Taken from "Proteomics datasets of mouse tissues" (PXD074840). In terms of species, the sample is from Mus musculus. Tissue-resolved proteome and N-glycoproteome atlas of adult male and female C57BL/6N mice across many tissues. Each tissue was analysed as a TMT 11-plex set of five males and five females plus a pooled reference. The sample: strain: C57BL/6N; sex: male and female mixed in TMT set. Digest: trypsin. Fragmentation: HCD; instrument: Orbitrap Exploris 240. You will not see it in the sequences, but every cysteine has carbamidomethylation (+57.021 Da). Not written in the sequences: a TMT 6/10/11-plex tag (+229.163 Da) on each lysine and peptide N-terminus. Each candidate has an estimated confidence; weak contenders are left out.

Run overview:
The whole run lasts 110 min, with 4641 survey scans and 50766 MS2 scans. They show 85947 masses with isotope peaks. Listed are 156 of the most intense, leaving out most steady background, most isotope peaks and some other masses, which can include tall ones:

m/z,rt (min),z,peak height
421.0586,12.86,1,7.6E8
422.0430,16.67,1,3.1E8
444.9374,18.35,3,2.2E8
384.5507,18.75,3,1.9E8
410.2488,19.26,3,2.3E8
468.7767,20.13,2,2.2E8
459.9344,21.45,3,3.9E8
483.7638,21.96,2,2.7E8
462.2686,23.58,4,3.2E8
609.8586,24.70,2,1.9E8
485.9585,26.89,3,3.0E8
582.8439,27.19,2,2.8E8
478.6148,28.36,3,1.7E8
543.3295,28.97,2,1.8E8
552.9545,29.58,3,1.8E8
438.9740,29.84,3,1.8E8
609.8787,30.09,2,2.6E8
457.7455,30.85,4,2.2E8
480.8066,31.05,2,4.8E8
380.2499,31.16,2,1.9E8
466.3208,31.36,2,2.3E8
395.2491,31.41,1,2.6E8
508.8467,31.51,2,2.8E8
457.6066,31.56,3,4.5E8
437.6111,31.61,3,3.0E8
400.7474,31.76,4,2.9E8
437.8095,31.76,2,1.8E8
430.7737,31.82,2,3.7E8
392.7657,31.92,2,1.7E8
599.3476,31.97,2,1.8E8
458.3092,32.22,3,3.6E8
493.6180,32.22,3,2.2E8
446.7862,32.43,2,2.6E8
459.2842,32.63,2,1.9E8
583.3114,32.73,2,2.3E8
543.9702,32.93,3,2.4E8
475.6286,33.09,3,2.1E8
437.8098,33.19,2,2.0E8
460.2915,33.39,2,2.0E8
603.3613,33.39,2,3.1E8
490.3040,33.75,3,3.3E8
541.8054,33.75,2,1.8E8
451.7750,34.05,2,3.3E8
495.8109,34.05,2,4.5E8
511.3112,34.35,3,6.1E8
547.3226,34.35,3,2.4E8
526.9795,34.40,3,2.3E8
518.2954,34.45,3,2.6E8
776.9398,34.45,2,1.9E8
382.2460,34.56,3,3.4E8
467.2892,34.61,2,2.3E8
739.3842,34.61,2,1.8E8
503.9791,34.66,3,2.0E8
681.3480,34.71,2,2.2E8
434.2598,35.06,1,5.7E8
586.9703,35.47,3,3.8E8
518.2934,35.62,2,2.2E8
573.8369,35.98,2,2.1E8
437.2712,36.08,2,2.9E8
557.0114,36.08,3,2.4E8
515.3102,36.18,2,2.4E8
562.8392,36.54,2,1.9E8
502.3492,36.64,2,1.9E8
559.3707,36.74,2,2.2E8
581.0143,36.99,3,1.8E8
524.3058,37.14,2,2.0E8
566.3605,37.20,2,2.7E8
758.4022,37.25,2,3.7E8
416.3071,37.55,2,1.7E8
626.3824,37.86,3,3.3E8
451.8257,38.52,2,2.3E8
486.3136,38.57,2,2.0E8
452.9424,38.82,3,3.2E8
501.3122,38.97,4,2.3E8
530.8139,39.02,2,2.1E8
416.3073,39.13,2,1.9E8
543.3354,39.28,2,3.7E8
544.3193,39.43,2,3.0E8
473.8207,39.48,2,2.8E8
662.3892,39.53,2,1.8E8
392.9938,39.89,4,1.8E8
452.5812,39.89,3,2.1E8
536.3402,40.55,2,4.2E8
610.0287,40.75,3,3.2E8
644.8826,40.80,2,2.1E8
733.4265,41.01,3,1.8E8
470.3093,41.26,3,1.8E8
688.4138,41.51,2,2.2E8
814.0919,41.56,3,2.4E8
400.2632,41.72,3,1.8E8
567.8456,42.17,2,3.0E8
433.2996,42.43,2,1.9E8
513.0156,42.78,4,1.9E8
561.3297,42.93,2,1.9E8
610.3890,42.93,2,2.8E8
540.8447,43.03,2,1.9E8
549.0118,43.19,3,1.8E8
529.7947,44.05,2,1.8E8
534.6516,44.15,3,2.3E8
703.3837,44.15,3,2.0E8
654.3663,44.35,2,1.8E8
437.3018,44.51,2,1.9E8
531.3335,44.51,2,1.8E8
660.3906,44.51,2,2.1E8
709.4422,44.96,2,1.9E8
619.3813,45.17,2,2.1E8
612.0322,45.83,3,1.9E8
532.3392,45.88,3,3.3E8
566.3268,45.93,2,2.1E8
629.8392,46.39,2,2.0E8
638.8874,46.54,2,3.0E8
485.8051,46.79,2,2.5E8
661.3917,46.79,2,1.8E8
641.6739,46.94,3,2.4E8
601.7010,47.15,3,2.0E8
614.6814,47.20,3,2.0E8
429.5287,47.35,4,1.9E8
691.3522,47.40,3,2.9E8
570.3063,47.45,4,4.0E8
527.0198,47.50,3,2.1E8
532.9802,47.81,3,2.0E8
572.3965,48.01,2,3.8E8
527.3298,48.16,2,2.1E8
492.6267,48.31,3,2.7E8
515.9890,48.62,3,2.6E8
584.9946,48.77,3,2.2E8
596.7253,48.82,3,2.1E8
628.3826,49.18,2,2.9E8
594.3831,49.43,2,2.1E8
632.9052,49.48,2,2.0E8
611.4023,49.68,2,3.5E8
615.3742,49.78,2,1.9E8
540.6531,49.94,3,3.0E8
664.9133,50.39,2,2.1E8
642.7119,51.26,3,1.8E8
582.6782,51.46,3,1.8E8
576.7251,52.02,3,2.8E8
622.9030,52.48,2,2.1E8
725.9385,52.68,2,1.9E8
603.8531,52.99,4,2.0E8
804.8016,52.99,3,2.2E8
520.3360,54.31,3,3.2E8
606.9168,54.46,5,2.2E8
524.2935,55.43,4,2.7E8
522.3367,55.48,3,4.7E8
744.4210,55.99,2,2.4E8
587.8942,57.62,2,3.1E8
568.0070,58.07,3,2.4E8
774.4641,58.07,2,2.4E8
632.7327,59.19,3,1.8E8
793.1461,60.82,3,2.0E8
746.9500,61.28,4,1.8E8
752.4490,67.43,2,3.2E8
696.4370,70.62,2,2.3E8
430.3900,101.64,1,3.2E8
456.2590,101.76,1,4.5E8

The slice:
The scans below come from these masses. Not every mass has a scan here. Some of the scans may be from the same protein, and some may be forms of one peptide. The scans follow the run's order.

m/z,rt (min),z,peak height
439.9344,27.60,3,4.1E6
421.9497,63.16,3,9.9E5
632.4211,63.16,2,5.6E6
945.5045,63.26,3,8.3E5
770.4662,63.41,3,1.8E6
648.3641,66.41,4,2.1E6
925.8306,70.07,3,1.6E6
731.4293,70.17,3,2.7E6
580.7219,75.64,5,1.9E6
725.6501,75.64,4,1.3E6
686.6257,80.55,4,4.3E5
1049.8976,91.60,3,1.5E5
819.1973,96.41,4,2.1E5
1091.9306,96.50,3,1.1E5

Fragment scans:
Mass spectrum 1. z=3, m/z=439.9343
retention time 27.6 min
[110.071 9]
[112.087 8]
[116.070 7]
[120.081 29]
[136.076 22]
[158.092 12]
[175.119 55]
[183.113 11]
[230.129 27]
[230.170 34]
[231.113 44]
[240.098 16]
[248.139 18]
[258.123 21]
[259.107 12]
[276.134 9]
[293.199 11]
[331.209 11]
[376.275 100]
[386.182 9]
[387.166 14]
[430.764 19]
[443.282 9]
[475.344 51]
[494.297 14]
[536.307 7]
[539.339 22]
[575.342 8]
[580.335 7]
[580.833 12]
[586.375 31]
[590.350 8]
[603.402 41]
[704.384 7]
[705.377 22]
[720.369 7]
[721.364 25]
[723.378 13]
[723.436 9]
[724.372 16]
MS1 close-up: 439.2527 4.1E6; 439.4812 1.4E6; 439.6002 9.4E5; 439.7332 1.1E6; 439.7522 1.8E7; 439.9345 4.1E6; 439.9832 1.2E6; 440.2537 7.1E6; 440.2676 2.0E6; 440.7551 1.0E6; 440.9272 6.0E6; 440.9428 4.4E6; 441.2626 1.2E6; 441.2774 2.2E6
Putative IDs:
#1 IGDKDVGR (90%)
Fragment ions: 175.119 y1; 331.209 y3; 494.297 b5++; 158.092 y1-NH3; 112.087 R-NH3 immonium; 230.170 cleaved tag

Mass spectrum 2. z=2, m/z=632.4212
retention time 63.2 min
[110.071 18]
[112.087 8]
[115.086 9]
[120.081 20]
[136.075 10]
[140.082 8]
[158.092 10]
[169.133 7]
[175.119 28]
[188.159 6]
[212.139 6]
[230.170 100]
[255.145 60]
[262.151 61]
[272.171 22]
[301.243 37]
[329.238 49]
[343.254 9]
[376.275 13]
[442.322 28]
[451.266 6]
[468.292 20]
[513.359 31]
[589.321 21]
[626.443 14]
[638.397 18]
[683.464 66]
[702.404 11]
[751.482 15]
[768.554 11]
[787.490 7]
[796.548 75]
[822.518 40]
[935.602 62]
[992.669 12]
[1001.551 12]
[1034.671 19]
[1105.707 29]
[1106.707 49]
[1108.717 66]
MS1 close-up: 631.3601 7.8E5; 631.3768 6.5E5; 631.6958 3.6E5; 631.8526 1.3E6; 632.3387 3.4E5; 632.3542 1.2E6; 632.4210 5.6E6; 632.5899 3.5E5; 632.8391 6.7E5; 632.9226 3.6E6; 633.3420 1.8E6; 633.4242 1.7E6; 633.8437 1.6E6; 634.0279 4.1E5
Putative IDs:
#1 VIALGLPVPR (99%)
Fragment ions: 175.119 y1; 272.171 y2; 468.292 y4; 638.397 y6; 751.482 y7; 822.518 y8; 935.602 y9; 329.238 b1; 442.322 b2; 513.359 b3; 626.443 b4; 683.464 b5; 796.548 b6; 992.669 b8; 158.092 y1-NH3; 255.145 y2-NH3; 451.266 y4-NH3; 301.243 a1; 768.554 a6; 112.087 R-NH3 immonium; 230.170 cleaved tag

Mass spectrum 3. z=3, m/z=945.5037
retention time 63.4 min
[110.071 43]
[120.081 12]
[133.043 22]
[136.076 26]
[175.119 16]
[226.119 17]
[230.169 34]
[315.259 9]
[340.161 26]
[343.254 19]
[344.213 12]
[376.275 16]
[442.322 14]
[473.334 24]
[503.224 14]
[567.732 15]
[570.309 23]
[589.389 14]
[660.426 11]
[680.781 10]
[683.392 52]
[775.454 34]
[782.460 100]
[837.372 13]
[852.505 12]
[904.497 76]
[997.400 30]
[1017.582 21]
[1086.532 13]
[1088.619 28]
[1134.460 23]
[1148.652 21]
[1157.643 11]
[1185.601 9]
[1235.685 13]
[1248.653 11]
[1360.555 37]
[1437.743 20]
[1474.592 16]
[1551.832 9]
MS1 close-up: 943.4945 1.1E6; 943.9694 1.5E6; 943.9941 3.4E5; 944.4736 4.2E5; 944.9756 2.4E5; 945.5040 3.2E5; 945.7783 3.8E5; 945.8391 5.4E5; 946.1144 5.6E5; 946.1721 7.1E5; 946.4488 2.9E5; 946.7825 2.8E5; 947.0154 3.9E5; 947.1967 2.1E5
Putative IDs:
#1 NPELVPQNYISDSPAQSIVQHLR (90%)
Fragment ions: 175.119 y1; 852.505 y7; 1148.652 y10; 1235.685 y11; 1437.743 y13; 344.213 b1; 570.309 b3; 683.392 b4; 782.460 b5; 340.161 internal PQN; 503.224 internal PQNY; 110.071 H immonium; 136.076 Y immonium; 230.169 cleaved tag

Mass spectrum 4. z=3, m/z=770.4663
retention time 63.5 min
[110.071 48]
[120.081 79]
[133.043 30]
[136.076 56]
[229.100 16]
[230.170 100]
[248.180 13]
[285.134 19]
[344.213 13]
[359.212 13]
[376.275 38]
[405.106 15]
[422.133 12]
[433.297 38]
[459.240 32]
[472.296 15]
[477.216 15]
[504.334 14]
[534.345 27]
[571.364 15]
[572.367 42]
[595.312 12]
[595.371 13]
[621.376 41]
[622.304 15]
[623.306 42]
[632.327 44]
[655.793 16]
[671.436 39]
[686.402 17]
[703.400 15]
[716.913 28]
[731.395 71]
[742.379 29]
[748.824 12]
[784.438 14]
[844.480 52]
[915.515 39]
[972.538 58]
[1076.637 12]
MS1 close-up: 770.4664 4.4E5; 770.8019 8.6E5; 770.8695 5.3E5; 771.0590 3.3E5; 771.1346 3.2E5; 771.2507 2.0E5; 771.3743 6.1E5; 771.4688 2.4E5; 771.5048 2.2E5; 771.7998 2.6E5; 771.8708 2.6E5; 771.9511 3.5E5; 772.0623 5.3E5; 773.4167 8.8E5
Putative IDs:
#1 NIFLKDQDIFIQK (90%)
Fragment ions: 376.275 y1; 504.334 y2; 344.213 b1; 595.371 b6++; 716.913 b8++; 120.081 F immonium; 230.170 cleaved tag

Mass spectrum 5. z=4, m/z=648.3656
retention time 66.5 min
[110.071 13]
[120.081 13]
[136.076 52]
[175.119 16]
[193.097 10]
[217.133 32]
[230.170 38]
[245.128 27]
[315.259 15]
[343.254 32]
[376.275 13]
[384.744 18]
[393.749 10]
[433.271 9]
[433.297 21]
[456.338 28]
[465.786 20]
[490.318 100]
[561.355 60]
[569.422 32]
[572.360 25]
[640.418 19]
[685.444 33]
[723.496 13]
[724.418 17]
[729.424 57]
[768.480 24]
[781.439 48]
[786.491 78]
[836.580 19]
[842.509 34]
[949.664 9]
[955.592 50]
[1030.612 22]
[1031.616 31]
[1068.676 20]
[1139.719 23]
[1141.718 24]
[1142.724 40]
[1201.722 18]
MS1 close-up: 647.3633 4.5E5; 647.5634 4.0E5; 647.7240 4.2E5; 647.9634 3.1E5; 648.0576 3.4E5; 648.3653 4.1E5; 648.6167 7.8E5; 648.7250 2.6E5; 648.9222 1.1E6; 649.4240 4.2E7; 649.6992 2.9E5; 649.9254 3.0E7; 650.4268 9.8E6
Putative IDs:
#1 DLKDPHSSAFLNLIGYVSR (60%)
Fragment ions: 175.119 y1; 465.786 b4++; 245.128 y2-NH3; 110.071 H immonium; 120.081 F immonium; 136.076 Y immonium; 230.170 cleaved tag

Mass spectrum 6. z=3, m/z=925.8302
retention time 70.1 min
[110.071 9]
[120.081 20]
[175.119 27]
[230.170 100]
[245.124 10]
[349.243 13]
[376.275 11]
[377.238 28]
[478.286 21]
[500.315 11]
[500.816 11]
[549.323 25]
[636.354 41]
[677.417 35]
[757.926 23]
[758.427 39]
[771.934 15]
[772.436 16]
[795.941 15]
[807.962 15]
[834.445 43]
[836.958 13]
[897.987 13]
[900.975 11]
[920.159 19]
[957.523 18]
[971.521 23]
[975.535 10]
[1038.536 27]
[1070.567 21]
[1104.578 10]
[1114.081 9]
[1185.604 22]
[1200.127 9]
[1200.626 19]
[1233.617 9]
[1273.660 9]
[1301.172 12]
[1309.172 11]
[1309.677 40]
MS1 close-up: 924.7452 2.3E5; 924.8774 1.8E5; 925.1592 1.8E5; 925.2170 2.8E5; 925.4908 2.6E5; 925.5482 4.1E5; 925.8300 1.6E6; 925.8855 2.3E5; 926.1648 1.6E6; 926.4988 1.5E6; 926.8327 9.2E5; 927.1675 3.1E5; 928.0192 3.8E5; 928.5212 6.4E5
Putative IDs:
#1 FTASPLEEEKFGFPAFSGISR (99%)
Fragment ions: 175.119 y1; 834.445 y8; 1038.536 y10; 1185.604 y11; 771.934 y12++; 900.975 y14++; 1070.567 y17++; 1114.081 y18++; 1200.127 y20++; 377.238 b1; 478.286 b2; 549.323 b3; 636.354 b4; 975.535 b7; 1104.578 b8; 1233.617 b9; 795.941 b10++; 897.987 b12++; 971.521 b13++; 1301.172 b20++; 245.124 y2-NH3; 957.523 b7-H2O; 349.243 a1; 920.159 parent-NH3+++; 120.081 F immonium; 230.170 cleaved tag; 772.436 y12++ 13C; 1200.626 y20++ 13C

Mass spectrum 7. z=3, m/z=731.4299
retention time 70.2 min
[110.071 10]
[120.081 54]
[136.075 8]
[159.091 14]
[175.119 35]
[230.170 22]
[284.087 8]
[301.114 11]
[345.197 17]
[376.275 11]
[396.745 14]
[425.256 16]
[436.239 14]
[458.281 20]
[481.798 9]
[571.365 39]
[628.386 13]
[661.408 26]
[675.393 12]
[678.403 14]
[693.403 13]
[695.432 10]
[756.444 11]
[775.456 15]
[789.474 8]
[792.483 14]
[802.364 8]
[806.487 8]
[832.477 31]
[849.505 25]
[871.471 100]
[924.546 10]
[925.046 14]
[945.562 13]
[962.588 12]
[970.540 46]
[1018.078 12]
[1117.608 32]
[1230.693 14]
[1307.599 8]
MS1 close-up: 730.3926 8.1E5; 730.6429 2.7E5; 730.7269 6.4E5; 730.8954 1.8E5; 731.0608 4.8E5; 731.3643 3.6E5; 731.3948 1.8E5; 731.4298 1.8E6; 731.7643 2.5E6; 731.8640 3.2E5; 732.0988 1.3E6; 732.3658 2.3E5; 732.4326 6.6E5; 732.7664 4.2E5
Putative IDs:
#1 DLLGQDVFLIGPPGPLRR (99%)
Fragment ions: 175.119 y1; 695.432 y6; 792.483 y7; 396.745 y7++; 849.505 y8; 425.256 y8++; 962.588 y9; 481.798 y9++; 661.408 y12++; 924.546 y17++; 345.197 b1; 458.281 b2; 571.365 b3; 628.386 b4; 756.444 b5; 871.471 b6; 970.540 b7; 1117.608 b8; 1230.693 b9; 678.403 y6-NH3; 775.456 y7-NH3; 832.477 y8-NH3; 945.562 y9-NH3; 301.114 internal GQD; 120.081 F immonium; 230.170 cleaved tag; 925.046 y17++ 13C

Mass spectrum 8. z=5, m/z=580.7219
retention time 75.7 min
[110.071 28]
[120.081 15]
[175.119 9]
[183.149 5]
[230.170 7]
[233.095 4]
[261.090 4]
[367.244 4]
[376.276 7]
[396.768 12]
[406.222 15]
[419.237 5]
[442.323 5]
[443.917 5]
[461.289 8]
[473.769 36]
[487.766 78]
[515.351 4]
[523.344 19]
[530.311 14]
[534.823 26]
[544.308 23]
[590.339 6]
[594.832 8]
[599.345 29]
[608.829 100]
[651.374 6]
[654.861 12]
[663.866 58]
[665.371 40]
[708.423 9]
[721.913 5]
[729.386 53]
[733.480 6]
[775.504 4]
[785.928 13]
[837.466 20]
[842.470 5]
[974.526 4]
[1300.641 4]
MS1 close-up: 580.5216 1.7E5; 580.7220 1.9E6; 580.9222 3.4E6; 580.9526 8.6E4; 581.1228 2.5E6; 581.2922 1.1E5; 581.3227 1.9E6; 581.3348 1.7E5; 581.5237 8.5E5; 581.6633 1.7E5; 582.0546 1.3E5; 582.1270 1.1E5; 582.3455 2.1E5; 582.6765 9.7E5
Putative IDs:
#1 VLHEEHIELLMEEFEFLKR (99%)
Fragment ions: 175.119 y1; 396.768 y4++; 461.289 y5++; 534.823 y6++; 599.345 y7++; 663.866 y8++; 729.386 y9++; 785.928 y10++; 842.470 y11++; 442.323 b2; 708.423 b4; 837.466 b5; 419.237 b5++; 974.526 b6; 487.766 b6++; 544.308 b7++; 608.829 b8++; 406.222 b8+++; 665.371 b9++; 443.917 b9+++; 721.913 b10++; 515.351 y2-NH3; 775.504 y4-NH3; 590.339 y7-H2O++; 654.861 y8-H2O++; 233.095 internal ME-CO; 261.090 internal ME; 110.071 H immonium; 120.081 F immonium; 230.170 cleaved tag

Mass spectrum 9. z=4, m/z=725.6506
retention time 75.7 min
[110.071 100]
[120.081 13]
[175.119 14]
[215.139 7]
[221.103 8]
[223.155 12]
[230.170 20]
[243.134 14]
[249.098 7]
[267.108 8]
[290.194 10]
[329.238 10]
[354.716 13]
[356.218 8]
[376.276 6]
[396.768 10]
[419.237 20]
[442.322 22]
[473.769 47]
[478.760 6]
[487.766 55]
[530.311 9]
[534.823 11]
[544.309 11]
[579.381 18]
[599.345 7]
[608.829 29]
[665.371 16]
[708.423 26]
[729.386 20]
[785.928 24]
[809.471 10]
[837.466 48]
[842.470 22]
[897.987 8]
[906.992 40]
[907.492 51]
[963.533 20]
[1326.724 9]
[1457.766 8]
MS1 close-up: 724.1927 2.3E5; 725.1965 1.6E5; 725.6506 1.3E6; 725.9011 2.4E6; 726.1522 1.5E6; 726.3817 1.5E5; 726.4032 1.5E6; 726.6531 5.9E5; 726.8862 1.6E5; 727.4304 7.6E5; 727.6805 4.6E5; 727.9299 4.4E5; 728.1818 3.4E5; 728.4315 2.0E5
The same neutral mass as scan 8, at another charge and at about the same time. Shared peaks include scan 8's b9++, y1, y4++, y6++, y7++, y9++, y10++ and y11++.
Putative IDs:
#1 VLHEEHIELLMEEFEFLKR (99%)
Fragment ions: 175.119 y1; 396.768 y4++; 534.823 y6++; 599.345 y7++; 1326.724 y8; 1457.766 y9; 729.386 y9++; 785.928 y10++; 842.470 y11++; 906.992 y12++; 963.533 y13++; 329.238 b1; 442.322 b2; 579.381 b3; 290.194 b3++; 708.423 b4; 354.716 b4++; 837.466 b5; 419.237 b5++; 487.766 b6++; 544.309 b7++; 608.829 b8++; 665.371 b9++; 897.987 y12-H2O++; 478.760 b6-H2O++; 809.471 a5; 215.139 internal IE-CO; 243.134 internal IE; 249.098 internal HE-H2O; 267.108 internal HE; 356.218 internal IEL; 110.071 H immonium; 120.081 F immonium; 230.170 cleaved tag; 907.492 y12++ 13C

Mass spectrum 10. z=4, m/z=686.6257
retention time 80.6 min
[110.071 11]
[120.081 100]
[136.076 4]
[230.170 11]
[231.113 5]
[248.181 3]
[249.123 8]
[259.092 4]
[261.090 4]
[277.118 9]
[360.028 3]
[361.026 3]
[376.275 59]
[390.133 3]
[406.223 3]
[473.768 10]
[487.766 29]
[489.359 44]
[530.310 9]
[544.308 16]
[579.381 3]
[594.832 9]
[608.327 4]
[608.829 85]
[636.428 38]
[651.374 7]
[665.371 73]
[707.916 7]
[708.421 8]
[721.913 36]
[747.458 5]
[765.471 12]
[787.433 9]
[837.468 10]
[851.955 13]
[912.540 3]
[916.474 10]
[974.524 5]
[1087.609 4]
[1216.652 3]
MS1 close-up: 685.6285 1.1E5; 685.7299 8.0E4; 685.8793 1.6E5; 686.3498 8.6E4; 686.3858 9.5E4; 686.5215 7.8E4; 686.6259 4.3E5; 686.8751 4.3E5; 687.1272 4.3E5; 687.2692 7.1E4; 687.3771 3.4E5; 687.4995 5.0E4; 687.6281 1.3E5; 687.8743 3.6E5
Relative to scan 8, this peptide measures about 156.10 Da lighter. Recurring here: scan 8's b5, b6, b6++, b7++, b8++, b8+++, b9++ and b10++.
Putative IDs:
#1 VLHEEHIELLMEEFEFLK (99%)
Fragment ions: 376.275 y1; 489.359 y2; 636.428 y3; 765.471 y4; 912.540 y5; 579.381 b3; 708.421 b4; 837.468 b5; 974.524 b6; 487.766 b6++; 1087.609 b7; 544.308 b7++; 1216.652 b8; 608.829 b8++; 406.223 b8+++; 665.371 b9++; 721.913 b10++; 787.433 b11++; 851.955 b12++; 916.474 b13++; 747.458 y4-H2O; 249.123 internal EF-CO; 259.092 internal EE; 261.090 internal ME; 277.118 internal EF; 390.133 internal MEE; 110.071 H immonium; 120.081 F immonium; 230.170 cleaved tag

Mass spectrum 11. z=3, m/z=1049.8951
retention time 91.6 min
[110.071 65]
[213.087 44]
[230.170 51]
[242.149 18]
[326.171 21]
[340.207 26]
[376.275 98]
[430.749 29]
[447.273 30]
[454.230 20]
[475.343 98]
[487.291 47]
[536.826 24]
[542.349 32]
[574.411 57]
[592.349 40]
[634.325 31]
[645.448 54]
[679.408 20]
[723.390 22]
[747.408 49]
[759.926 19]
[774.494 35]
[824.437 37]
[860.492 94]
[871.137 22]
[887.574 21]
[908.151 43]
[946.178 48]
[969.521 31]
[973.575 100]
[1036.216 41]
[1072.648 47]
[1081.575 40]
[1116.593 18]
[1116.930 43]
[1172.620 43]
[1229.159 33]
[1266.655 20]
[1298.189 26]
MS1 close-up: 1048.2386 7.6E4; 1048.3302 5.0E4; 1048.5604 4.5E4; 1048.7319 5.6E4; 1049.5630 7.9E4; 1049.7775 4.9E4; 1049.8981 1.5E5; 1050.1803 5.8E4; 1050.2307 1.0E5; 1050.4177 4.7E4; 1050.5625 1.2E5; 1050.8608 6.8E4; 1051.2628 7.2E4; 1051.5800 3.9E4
Putative IDs: none found

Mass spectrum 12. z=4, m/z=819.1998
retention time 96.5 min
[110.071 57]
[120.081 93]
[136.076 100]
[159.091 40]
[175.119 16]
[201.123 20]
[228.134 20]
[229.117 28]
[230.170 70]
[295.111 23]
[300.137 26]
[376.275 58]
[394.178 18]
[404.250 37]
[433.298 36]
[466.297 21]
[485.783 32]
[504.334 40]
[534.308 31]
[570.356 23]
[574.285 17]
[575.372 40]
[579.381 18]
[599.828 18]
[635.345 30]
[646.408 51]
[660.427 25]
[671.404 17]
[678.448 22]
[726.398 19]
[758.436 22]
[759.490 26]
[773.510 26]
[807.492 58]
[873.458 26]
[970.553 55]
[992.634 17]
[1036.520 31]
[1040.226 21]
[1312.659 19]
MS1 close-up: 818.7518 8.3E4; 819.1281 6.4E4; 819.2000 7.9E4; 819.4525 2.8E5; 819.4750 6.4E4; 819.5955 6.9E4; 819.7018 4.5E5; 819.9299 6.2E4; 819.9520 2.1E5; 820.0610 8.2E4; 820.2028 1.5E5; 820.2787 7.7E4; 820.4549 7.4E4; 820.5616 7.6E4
Putative IDs:
#1 HVLVEYPMALSFAAAQELWELAAQK (99%)
Fragment ions: 376.275 y1; 504.334 y2; 575.372 y3; 646.408 y4; 759.490 y5; 466.297 b2; 579.381 b3; 678.448 b4; 807.492 b5; 404.250 b5++; 970.553 b6; 485.783 b6++; 534.308 b7++; 599.828 b8++; 635.345 b9++; 726.398 b11-H2O++; 201.123 internal LS; 229.117 internal VE; 300.137 internal PMA; 110.071 H immonium; 120.081 F immonium; 136.076 Y immonium; 159.091 W immonium; 230.170 cleaved tag

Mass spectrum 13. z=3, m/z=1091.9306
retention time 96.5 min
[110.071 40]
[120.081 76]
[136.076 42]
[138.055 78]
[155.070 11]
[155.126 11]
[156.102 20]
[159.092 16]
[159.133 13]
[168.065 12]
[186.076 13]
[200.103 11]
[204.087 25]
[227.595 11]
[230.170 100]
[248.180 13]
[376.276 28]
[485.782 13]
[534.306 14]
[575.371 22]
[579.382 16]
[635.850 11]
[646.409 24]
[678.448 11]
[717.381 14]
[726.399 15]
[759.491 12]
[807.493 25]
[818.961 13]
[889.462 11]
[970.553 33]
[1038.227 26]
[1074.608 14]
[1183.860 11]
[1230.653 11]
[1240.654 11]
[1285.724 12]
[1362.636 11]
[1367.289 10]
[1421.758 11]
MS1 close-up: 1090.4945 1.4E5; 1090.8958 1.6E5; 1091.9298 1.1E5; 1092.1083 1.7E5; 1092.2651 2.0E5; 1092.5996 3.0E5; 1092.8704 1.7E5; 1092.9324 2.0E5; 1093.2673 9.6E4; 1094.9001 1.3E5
Same neutral mass as scan 12, in a different charge state and at about the same time. Shared peaks include that scan's b5, b6, b6++, b7++, y1, y3, y4 and y5.
Putative IDs:
#1 HVLVEYPMALSFAAAQELWELAAQK (90%)
Fragment ions: 376.276 y1; 575.371 y3; 646.409 y4; 759.491 y5; 1074.608 y7; 579.382 b3; 678.448 b4; 807.493 b5; 970.553 b6; 485.782 b6++; 534.306 b7++; 726.399 b11-H2O++; 200.103 internal AQ; 110.071 H immonium; 120.081 F immonium; 136.076 Y immonium; 159.092 W immonium; 230.170 cleaved tag

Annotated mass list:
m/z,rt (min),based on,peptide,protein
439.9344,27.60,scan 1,IGDKDVGR,Ppic
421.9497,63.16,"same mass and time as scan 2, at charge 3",VIALGLPVPR,Vwa8
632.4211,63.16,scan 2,VIALGLPVPR,Vwa8
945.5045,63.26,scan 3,NPELVPQNYISDSPAQSIVQHLR,Vwa8
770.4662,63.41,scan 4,NIFLKDQDIFIQK,Blvra
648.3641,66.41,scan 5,DLKDPHSSAFLNLIGYVSR (uncertain),"Blvra, if the peptide is right"
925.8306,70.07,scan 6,FTASPLEEEKFGFPAFSGISR,Blvra
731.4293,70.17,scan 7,DLLGQDVFLIGPPGPLRR,Vwa8
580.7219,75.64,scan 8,VLHEEHIELLMEEFEFLKR,Blvra
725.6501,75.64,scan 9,VLHEEHIELLMEEFEFLKR,Blvra
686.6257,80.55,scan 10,VLHEEHIELLMEEFEFLK,Blvra
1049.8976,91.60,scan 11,unknown,-
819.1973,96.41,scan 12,HVLVEYPMALSFAAAQELWELAAQK,Blvra
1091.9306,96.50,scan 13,HVLVEYPMALSFAAAQELWELAAQK,Blvra

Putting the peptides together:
- Scans 2, 3 and 7: 3 peptides of von Willebrand factor A domain-containing protein 8 (Vwa8, Q8CC88). These scans cover residues 71-93, 99-116 and 237-246 of its 1905 residues.
- Scans 4, 6, 8, 9, 10, 12 and 13: 5 peptides of Biliverdin reductase A (Blvra, Q9CY64). These scans cover residues 92-116, 119-137, 151-171 and 248-260 of its 295 residues. Scan 5 may belong here too.